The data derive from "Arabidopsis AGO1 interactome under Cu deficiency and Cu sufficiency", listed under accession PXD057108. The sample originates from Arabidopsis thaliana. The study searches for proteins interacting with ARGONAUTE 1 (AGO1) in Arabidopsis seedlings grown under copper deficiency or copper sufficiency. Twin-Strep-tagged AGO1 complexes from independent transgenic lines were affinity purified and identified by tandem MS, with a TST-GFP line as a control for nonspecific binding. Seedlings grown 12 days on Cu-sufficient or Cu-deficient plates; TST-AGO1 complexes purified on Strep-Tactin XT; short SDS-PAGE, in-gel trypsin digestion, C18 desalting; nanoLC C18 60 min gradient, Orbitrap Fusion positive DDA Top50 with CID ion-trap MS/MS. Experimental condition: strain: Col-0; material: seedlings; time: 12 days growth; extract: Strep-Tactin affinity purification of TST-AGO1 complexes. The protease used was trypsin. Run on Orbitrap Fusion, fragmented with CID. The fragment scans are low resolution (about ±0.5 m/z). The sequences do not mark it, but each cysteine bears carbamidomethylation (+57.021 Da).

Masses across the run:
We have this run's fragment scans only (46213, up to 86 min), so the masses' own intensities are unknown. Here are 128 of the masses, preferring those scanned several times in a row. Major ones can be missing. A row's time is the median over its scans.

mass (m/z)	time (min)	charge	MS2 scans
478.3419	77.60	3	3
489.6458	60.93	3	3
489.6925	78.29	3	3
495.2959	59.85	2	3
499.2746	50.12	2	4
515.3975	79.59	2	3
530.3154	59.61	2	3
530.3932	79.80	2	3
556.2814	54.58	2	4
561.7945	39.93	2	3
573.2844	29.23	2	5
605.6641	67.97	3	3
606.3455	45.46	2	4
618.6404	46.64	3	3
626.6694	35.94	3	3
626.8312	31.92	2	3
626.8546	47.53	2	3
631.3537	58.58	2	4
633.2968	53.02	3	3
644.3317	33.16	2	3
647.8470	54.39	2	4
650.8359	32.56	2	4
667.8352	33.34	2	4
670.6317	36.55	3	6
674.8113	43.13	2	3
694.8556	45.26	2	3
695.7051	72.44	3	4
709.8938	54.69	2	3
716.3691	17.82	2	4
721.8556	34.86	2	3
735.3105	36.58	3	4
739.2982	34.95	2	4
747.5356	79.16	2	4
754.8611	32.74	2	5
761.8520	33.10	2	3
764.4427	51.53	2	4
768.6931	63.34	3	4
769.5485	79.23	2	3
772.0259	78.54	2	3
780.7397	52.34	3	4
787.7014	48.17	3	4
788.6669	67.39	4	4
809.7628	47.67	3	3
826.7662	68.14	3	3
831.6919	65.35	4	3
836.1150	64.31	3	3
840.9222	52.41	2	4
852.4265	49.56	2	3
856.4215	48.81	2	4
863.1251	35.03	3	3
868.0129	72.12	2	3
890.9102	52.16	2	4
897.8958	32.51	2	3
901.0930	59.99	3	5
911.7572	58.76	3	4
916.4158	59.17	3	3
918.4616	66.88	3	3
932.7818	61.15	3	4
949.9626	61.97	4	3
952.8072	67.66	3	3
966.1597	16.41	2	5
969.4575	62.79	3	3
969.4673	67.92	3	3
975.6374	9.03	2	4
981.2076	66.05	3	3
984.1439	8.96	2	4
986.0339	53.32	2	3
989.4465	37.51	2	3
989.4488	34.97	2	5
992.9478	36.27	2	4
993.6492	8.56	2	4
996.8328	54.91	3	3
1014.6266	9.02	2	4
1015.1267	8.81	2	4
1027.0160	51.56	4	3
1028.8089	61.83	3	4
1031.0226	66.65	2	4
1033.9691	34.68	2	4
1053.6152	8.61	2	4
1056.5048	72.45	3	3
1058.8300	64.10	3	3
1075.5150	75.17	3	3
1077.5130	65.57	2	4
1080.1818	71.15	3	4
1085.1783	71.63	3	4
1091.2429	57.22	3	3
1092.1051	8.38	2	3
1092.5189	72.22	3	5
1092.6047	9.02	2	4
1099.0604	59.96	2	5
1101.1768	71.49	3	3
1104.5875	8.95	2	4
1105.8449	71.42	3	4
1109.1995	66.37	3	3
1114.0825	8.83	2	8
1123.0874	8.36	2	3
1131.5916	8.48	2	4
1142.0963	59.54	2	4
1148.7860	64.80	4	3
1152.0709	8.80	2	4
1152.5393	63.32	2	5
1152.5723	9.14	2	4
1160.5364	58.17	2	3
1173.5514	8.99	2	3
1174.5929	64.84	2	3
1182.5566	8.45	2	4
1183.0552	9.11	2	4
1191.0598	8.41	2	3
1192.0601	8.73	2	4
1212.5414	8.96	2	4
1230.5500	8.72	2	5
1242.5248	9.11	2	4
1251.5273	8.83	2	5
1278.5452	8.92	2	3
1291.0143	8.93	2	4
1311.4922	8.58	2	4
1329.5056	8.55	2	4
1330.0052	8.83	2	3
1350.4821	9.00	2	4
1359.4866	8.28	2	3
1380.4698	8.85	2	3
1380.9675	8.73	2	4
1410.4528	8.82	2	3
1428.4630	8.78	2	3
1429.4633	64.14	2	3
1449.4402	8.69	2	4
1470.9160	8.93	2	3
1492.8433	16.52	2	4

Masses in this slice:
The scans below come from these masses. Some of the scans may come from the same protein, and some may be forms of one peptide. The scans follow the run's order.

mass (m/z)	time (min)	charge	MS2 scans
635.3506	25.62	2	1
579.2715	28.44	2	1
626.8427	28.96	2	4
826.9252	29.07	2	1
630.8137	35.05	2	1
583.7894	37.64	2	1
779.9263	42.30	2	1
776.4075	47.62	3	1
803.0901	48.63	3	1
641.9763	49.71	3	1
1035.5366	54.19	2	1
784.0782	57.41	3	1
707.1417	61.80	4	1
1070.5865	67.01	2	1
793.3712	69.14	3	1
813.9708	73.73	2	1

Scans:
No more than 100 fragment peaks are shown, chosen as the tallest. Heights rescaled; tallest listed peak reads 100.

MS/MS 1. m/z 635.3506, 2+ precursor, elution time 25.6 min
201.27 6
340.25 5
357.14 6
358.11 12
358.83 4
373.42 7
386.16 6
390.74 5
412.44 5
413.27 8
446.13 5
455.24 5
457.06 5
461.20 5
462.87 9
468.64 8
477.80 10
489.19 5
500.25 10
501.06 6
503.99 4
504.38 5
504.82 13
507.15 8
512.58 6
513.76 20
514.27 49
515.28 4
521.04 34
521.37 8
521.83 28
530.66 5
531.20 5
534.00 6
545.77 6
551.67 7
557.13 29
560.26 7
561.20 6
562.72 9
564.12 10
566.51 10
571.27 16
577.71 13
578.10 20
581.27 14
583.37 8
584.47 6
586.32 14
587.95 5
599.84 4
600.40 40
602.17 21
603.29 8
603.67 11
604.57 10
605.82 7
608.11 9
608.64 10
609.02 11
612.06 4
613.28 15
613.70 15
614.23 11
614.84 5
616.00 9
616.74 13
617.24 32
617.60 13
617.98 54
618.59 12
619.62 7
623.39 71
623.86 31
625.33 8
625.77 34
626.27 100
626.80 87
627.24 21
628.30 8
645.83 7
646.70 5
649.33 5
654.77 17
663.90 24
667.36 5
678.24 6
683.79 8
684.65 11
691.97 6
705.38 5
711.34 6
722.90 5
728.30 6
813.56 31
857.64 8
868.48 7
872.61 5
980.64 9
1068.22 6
Assignment: GVSNVEAVPNRK
Posterior probability: 85%
Source protein: TNF receptor-associated factor homolog 1a (TRAF1A, Q8RY18)
Ions assigned: 626.27: precursor-H2O++ | 514.27: y4 | 813.56: y7 | 613.28: y5 | 586.32: b6 | 358.11: b4 | 684.65: y6 | 667.36: y6-NH3 | 340.25: b4-H2O | 515.28: y4 iso1

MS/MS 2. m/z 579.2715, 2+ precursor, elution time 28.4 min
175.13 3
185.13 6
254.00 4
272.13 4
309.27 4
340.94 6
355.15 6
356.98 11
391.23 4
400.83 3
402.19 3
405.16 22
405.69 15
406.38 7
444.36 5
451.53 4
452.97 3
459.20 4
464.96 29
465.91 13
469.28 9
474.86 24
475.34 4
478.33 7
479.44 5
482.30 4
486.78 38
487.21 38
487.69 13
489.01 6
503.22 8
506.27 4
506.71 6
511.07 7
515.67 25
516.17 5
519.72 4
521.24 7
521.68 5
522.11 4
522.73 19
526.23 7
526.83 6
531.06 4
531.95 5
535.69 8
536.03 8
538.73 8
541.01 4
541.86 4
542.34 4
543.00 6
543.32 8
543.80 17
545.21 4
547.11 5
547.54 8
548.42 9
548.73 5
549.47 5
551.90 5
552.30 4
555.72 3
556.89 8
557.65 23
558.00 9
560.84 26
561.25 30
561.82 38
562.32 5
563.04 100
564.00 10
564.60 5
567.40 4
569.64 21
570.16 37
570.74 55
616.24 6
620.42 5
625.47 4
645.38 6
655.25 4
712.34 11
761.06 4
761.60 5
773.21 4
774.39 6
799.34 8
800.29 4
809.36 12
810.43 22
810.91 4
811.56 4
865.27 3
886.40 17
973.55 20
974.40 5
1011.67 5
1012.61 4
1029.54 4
Assignment: SPSSSSSDYIK
Posterior probability: 90%
Source protein: Sorting nexin 2A (SNX2A, Q8L5Z7)
Ions assigned: 570.74: precursor-H2O++ | 487.21: y9++ | 405.16: y3-H2O | 973.55: y9 | 886.40: y8 | 712.34: y6 | 356.98: y6++ | 799.34: y7 | 535.69: y10++ | 521.24: y4-NH3 | 185.13: b2 | 974.40: y9 iso1 | 272.13: b3 | 800.29: y7 iso1

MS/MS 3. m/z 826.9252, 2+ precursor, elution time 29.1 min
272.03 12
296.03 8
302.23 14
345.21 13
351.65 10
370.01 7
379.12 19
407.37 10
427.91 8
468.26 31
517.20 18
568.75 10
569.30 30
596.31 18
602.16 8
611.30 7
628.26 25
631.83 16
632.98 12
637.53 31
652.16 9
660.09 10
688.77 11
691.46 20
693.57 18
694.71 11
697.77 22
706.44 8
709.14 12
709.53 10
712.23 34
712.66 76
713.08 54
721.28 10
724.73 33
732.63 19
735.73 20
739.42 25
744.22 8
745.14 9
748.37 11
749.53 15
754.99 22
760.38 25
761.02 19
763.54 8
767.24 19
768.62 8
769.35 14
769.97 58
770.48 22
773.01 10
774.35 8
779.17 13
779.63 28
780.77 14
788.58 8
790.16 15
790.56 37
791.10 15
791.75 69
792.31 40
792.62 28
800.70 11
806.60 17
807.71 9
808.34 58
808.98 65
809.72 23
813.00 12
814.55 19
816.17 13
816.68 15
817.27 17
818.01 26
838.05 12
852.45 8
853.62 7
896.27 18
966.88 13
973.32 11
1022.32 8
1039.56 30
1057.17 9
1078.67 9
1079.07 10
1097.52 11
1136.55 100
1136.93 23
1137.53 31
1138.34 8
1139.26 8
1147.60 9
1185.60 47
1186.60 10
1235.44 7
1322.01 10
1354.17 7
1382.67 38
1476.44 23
Assignment: SYEHPSNELKPVPR
Posterior probability: 99%
Source protein: Aluminum induced protein with YGL and LRDR motifs (At3g22850, Q9LIL3)
Ions assigned: 1136.55: y10 | 1185.60: b10 | 637.53: y11++ | 468.26: y4 | 569.30: y10++ | 1039.56: y9 | 818.01: precursor-H2O++ | 691.46: y6-H2O or b12++ | 596.31: y5 or b5-H2O | 517.20: b4 | 272.03: y2 | 1186.60: b10 iso1 | 709.53: y6 | 774.35: y13-H2O++

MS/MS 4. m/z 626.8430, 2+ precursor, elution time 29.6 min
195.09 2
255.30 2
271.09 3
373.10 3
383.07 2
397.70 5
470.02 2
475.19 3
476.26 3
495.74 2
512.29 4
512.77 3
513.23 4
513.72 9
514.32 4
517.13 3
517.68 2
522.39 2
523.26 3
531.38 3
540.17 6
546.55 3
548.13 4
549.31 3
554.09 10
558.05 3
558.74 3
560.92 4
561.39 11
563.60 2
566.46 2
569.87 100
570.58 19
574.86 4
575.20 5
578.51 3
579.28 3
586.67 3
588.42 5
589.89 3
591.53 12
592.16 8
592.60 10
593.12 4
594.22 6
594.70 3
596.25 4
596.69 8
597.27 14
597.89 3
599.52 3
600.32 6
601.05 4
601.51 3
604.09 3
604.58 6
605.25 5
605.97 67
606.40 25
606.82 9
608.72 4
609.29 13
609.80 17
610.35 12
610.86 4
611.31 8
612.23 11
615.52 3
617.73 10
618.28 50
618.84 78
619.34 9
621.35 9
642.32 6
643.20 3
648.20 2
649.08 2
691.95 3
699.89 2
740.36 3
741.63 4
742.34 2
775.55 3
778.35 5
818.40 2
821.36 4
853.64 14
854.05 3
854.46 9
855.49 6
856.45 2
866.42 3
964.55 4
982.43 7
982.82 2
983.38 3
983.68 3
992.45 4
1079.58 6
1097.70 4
Assignment: no peptide assigned

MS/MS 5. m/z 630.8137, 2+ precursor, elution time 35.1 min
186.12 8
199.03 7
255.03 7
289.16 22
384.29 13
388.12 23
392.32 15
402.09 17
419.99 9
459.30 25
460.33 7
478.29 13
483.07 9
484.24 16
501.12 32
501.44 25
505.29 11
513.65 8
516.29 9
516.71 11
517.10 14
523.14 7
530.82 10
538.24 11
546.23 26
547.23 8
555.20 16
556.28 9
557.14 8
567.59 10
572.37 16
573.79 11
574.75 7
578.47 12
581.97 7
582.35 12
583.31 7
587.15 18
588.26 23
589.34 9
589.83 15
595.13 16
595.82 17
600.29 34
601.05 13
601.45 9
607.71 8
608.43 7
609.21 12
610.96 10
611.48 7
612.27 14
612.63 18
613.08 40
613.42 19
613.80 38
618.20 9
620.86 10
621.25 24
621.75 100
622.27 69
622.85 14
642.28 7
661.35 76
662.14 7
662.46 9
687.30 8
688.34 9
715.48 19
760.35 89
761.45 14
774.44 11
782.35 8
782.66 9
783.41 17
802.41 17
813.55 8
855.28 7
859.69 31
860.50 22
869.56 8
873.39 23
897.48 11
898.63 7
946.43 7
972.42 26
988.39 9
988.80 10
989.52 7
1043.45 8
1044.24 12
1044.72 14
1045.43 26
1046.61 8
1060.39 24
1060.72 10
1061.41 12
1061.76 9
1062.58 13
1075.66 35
Assignment: NASEVVDSAVNR
Posterior probability: 99%
Source protein: hypothetical protein (AT9943_LOCUS14067, A0A7G2ESL0)
Ions assigned: 621.75: precursor-H2O++ | 760.35: y7 | 661.35: y6 | 1075.66: y10 | 600.29: b6 | 501.12: b5 | 859.69: y8 | 546.23: y5 | 972.42: b10 | 459.30: y4 | 873.39: b9 | 388.12: y3 | 289.16: y2 | 860.50: y8 iso1 | 715.48: b7 | 802.41: b8 | 402.09: b4 | 484.24: b5-NH3 | 761.45: y7 iso1 | 384.29: b4-H2O | 582.35: b6-H2O | 988.39: y9 | 483.07: b5-H2O | 186.12: b2 | 547.23: y5 iso1 | 255.03: b3-H2O | 460.33: y4 iso1 | 855.28: b9-H2O

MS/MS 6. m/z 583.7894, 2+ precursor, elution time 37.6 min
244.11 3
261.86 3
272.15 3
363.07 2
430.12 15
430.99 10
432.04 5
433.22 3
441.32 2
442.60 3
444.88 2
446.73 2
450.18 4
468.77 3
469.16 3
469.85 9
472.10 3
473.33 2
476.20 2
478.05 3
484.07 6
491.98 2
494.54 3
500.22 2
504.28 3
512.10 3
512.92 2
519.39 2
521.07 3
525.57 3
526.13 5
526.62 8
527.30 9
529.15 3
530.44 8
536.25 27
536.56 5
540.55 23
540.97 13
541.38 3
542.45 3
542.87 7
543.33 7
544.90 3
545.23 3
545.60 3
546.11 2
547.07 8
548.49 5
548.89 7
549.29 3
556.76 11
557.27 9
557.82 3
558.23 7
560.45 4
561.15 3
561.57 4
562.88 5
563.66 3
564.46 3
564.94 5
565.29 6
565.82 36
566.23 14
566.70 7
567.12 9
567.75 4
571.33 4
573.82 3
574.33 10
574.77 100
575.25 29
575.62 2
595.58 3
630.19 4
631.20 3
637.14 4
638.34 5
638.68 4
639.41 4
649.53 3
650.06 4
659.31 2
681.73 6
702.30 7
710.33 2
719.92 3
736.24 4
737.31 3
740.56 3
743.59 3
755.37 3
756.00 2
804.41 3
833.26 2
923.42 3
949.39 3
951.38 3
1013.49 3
Assignment: QSFSSSLPDAK
Posterior probability: 75%
Source protein: hypothetical protein (AT9943_LOCUS14067, A0A7G2ESL0), if the peptide is right
Ions assigned: 574.77: precursor-H2O++ | 430.12: y4 | 543.33: y5 | 630.19: y6 | 450.18: b4 | 951.38: y9 | 804.41: y8 | 949.39: b9 | 363.07: b3

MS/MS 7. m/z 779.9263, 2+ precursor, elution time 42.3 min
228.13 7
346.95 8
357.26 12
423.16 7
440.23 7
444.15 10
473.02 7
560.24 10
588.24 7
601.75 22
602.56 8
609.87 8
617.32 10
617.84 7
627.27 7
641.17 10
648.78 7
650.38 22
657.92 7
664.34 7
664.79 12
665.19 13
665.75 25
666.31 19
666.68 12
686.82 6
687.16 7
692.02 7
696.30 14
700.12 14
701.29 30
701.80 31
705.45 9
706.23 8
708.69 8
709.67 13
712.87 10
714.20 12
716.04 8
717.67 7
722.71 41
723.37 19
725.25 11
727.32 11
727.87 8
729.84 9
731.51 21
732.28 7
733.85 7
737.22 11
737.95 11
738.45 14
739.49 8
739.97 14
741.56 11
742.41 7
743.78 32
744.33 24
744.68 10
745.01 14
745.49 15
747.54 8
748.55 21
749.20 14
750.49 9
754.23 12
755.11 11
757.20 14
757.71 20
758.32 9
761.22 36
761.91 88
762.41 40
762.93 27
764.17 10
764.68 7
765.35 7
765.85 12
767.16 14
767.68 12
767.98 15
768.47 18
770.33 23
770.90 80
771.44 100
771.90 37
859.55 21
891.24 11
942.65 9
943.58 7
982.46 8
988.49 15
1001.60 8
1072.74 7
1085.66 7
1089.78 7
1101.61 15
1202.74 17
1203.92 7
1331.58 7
Assignment: NLETLEKNGVNSLK
Posterior probability: 99%
Source protein: hypothetical protein (AT9943_LOCUS2237, A0A7G2DZJ6)
Ions assigned: 770.90: precursor-H2O++ | 722.71: y13++ | 859.55: y8 | 731.51: y7 | 1202.74: y11 | 1101.61: y10 | 988.49: y9 | 357.26: b3 | 560.24: y5 | 617.32: y6 | 942.65: b8 | 982.46: b9-NH3 | 1331.58: y12 | 228.13: b2 | 1203.92: y11 iso1 | 440.23: b4-H2O | 943.58: b8 iso1

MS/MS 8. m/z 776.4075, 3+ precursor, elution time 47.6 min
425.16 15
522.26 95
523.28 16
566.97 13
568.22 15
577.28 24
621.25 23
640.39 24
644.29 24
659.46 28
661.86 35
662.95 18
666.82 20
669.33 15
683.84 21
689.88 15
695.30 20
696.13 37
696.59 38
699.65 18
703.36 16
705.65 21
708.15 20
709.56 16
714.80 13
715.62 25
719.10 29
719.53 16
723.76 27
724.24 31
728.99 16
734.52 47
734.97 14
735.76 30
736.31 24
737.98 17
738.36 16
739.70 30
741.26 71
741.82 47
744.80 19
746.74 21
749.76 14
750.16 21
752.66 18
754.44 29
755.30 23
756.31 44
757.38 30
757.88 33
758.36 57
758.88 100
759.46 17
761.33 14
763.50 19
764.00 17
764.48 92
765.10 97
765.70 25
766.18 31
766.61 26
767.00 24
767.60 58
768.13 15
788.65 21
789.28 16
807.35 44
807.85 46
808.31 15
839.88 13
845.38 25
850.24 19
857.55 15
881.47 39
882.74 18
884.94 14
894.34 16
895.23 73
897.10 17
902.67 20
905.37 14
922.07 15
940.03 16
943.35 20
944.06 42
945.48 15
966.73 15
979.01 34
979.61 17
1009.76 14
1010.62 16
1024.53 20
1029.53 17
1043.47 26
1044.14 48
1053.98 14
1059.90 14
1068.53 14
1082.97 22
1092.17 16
Assignment: QLEASGKPESFSGKFLVPSYR
Posterior probability: 99%
Source protein: Oxygen-evolving enhancer protein 1-2, chloroplastic (PSBO2, Q9S841)
Ions assigned: 758.88: y13++ | 522.26: y4 | 734.52: y6 | 807.85: y14++ | 881.47: y7 | 696.13: y19+++ | 979.01: y18++ | 724.24: b14++ | 577.28: y10++ | 621.25: y5 | 523.28: y4 iso1 | 425.16: y3

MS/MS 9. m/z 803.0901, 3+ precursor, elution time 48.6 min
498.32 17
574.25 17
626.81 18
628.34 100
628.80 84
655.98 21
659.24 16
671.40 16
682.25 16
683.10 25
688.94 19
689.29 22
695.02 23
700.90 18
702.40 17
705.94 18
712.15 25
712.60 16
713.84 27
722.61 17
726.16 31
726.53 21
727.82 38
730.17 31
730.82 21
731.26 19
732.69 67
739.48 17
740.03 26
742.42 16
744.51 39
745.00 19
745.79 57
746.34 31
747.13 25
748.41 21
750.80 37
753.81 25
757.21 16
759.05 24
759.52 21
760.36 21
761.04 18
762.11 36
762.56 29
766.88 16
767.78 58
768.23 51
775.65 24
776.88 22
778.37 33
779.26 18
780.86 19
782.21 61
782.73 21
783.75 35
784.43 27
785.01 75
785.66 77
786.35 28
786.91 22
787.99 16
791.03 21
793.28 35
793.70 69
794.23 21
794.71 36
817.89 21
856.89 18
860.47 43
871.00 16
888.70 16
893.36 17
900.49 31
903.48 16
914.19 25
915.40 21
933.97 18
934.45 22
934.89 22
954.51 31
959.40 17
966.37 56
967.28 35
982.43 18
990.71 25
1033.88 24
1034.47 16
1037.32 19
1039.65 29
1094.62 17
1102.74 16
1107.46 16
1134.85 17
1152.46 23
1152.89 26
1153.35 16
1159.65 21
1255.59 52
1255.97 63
Assignment: VLQSLKDSPAIPDDEKYSFVR
Posterior probability: 99%
Source protein: transaldolase (At1g12230, F4IC59)
Ions assigned: 628.34: y10++ | 732.69: y19+++ | 1255.59: y10 | 1039.65: b10 | 784.43: b7 | 683.10: b13++ | 990.71: y17++ | 933.97: y16++ | 671.40: y5

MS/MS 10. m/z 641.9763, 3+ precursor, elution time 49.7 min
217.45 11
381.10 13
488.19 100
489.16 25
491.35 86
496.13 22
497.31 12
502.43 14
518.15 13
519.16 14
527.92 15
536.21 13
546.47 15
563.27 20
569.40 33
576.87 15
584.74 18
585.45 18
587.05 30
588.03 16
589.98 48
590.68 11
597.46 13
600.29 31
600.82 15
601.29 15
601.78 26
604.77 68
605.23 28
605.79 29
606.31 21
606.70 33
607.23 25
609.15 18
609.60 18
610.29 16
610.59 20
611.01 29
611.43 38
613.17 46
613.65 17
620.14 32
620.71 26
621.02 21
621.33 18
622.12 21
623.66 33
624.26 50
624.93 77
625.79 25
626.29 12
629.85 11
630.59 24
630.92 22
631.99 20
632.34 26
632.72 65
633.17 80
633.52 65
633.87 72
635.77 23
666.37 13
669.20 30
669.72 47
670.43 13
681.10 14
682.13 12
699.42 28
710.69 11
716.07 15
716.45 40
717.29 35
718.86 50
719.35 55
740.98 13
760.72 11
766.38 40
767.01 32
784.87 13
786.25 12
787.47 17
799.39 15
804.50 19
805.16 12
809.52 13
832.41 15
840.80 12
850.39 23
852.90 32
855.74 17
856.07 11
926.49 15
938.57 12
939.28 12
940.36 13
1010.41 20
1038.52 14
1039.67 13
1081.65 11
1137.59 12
Assignment: VNLGSEVYM[Oxidation]QAEVPDTR
Posterior probability: 99%
Source protein: hypothetical protein (AT9943_LOCUS2237, A0A7G2DZJ6)
Ions assigned: 488.19: y4 | 604.77: b11++ | 718.86: b13++ | 669.72: b12++ | 613.17: y10++ | 716.45: y6 | 569.40: b10++ | 600.29: b6 | 699.42: b7 | 489.16: y4 iso1 | 787.47: y7 | 799.39: y14++ | 1137.59: b10 | 856.07: y15++

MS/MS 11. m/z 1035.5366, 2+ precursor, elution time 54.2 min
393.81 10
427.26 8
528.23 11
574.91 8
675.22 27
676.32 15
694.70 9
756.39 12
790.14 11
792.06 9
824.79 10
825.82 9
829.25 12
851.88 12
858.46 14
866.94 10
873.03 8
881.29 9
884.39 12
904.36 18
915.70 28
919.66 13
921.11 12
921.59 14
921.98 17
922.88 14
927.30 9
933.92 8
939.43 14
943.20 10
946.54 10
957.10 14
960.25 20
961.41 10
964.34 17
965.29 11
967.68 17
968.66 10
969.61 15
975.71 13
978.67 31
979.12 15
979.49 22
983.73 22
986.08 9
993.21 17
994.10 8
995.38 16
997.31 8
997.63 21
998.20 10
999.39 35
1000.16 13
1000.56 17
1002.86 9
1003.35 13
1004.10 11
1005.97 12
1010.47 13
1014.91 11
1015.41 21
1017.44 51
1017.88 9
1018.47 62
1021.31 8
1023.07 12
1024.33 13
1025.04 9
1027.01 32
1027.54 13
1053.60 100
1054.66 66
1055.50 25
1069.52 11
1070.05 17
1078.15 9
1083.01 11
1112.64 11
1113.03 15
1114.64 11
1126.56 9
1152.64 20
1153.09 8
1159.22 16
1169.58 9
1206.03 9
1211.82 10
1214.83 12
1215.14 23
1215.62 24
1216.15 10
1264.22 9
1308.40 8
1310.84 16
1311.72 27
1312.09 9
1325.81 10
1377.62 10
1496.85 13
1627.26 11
Assignment: QLFGEGGASAVPVTEVGQPAR
Posterior probability: 90%
Source protein: Sorting nexin 2A (SNX2A, Q8L5Z7)
Ions assigned: 1053.60: y10 | 1054.66: y10 iso1 | 1017.44: b11 | 999.39: b11-H2O | 1027.01: precursor-H2O++ | 1152.64: y11 | 1310.84: y13 | 756.39: y7 | 829.25: b9-H2O | 1114.64: b12 | 528.23: y5

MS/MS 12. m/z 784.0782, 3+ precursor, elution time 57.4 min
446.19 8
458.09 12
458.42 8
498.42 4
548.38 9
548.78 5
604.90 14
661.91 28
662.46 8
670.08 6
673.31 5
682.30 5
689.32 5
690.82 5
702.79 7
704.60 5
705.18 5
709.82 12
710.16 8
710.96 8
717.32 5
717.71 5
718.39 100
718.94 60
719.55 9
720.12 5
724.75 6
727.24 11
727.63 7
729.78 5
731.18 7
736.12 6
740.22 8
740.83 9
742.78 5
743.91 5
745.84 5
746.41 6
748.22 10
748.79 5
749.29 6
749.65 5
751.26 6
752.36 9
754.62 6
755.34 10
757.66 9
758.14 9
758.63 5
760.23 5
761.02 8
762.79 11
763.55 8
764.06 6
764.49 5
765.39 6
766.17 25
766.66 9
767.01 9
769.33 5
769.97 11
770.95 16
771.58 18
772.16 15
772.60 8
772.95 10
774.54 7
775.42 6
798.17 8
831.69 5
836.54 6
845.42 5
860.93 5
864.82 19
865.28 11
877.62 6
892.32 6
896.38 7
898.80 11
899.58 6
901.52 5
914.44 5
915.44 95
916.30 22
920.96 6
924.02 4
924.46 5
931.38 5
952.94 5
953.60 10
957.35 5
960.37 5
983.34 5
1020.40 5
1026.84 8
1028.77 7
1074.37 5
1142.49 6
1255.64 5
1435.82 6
Assignment: LAHYQIQQILNLPEENPSSR
Posterior probability: 90%
Source protein: hypothetical protein (AT9943_LOCUS2237, A0A7G2DZJ6)
Ions assigned: 718.39: b12++ | 915.44: y8 | 661.91: b11++ | 916.30: y8 iso1 | 604.90: b10++ | 548.38: b9++ | 758.14: b13-H2O++ | 446.19: y4 | 1142.49: y10 | 1435.82: b12 | 689.32: y6 | 1255.64: y11

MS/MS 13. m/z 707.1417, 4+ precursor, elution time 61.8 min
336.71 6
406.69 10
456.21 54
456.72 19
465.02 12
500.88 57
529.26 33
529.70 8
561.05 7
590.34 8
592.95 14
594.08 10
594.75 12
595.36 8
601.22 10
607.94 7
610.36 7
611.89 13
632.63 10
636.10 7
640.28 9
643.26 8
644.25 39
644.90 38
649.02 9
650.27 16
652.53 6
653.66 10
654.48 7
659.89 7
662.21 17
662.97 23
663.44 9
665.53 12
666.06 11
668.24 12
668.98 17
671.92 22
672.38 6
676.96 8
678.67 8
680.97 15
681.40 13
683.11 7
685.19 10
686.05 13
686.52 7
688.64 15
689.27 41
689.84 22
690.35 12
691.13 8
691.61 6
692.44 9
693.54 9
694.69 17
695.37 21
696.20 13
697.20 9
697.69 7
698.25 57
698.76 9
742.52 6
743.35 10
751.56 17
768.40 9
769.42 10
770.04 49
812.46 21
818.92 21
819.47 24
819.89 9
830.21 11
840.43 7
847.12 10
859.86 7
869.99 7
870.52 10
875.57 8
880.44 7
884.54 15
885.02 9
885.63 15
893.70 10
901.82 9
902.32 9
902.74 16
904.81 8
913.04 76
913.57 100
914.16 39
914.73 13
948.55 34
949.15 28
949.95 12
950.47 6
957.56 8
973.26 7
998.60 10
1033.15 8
Assignment: PVLGFGTAASPLPEPTM[Oxidation]LKETVIEAIK
Posterior probability: 85%
Source protein: NADP-dependent oxidoreductase domain-containing protein (At1g59960, A0A654EL92)
Ions assigned: 743.35: b8 | 998.60: b11 | 768.40: b16++ | 902.32: y8

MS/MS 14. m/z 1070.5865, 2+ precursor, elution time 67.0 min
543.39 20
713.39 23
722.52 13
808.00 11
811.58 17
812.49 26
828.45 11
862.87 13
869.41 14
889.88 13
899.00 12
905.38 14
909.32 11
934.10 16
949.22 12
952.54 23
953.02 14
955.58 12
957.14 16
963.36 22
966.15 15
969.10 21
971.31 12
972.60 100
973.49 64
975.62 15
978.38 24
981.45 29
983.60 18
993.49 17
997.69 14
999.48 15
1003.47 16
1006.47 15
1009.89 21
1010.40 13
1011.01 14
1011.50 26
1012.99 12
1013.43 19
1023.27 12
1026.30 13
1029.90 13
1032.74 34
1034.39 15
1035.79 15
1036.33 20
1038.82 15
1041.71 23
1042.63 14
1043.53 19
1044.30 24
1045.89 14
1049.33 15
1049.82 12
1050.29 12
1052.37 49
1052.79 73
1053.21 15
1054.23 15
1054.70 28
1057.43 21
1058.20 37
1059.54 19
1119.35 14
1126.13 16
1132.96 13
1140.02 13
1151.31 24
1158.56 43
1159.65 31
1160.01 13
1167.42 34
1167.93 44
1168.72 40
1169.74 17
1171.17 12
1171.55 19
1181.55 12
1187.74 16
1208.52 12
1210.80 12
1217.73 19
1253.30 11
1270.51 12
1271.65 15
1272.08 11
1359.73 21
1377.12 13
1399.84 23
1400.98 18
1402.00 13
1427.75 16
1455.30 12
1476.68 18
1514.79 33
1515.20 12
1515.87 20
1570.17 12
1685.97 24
Assignment: unassigned

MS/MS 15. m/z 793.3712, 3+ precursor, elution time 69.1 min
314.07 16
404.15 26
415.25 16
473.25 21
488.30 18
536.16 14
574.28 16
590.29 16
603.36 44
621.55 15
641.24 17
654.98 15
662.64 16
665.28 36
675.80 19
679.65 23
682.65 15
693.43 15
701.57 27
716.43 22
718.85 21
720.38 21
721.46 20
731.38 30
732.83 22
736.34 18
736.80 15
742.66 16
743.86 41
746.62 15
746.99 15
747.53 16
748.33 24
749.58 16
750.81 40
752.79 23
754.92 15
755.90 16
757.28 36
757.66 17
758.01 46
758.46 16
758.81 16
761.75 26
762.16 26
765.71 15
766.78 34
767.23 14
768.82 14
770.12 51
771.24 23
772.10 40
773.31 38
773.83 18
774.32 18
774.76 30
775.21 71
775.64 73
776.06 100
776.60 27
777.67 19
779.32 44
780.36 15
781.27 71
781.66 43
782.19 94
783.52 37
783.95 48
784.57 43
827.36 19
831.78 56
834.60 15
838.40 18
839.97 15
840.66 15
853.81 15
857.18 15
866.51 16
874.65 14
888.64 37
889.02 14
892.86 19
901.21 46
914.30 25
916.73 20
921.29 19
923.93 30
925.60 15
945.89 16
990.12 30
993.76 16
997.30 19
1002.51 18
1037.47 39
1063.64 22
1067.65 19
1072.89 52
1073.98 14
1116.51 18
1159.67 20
Assignment: VLGQGDADASDCMNDILAQVASK
Posterior probability: 90%
Source protein: AP-1 complex subunit gamma-2 (At1g60070, Q9ZUI6)
Ions assigned: 775.64: b15++ | 831.78: b16++ | 1072.89: b21++ | 603.36: y6 | 1037.47: b20++ | 888.64: b17++ | 923.93: b18++ | 404.15: y4 | 914.30: b10 | 732.83: y13++ | 716.43: y7 | 827.36: b9 | 1116.51: b22++ | 641.24: b7

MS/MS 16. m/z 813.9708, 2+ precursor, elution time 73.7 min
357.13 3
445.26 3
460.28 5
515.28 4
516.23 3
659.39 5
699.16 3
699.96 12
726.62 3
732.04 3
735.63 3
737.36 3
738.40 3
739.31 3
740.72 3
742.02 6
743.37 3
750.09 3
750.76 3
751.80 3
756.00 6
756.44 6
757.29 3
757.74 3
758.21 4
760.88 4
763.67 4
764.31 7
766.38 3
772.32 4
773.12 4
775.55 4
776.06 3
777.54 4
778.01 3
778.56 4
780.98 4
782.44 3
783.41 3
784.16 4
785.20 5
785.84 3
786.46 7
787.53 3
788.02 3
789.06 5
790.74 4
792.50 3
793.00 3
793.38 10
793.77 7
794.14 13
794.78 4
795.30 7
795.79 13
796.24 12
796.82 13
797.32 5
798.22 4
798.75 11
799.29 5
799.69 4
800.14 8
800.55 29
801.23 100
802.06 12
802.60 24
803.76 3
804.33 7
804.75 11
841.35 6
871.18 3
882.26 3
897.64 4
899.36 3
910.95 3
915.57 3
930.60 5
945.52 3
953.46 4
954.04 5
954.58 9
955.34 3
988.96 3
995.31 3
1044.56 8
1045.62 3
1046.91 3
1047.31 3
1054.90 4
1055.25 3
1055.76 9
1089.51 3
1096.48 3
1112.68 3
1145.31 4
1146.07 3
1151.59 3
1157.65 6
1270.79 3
Assignment: DLQLLEEIIDKGLK
Posterior probability: 90%
Source protein: hypothetical protein (AT9943_LOCUS2237, A0A7G2DZJ6)
Ions assigned: 699.96: y12++ | 804.75: precursor-H2O++ | 954.58: b8 | 1044.56: y9 | 786.46: y7 | 1157.65: y10 | 841.35: b7 | 787.53: y7 iso1 | 1270.79: y11 | 915.57: y8 | 1045.62: y9 iso1 | 445.26: y4 | 357.13: b3

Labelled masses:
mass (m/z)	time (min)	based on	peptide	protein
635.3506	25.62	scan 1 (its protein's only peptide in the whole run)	GVSNVEAVPNRK	TRAF1A (rests on one peptide)
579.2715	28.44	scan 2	SPSSSSSDYIK	SNX2A
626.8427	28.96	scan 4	not assigned	-
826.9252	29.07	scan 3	SYEHPSNELKPVPR	Aluminum induced protein with YGL and LRDR motifs (Q9LIL3)
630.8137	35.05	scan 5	NASEVVDSAVNR	hypothetical protein (A0A7G2ESL0)
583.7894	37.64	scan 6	QSFSSSLPDAK (uncertain)	hypothetical protein (A0A7G2ESL0), if the peptide is right
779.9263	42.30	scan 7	NLETLEKNGVNSLK	hypothetical protein (A0A7G2DZJ6)
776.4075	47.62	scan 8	QLEASGKPESFSGKFLVPSYR	PSBO2
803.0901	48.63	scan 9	VLQSLKDSPAIPDDEKYSFVR	transaldolase (F4IC59)
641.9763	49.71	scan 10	VNLGSEVYM[Oxidation]QAEVPDTR	hypothetical protein (A0A7G2DZJ6)
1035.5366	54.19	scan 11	QLFGEGGASAVPVTEVGQPAR	SNX2A
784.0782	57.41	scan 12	LAHYQIQQILNLPEENPSSR	hypothetical protein (A0A7G2DZJ6)
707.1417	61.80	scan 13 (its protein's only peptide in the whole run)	PVLGFGTAASPLPEPTM[Oxidation]LKETVIEAIK	NADP-dependent oxidoreductase domain-containing protein (A0A654EL92) (rests on one peptide)
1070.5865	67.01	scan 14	not assigned	-
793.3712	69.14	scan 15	VLGQGDADASDCMNDILAQVASK	At1g60070
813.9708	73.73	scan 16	DLQLLEEIIDKGLK	hypothetical protein (A0A7G2DZJ6)

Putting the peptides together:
- Scans 2 and 11: 2 peptides of Sorting nexin 2A (SNX2A, Q8L5Z7). These scans cover residues 144-154 and 299-319 of its 587 residues.
- Scans 7, 10, 12 and 16: 4 peptides of hypothetical protein (AT9943_LOCUS2237, A0A7G2DZJ6). These scans cover residues 357-370, 396-409, 412-428 and 478-497 of its 501 residues.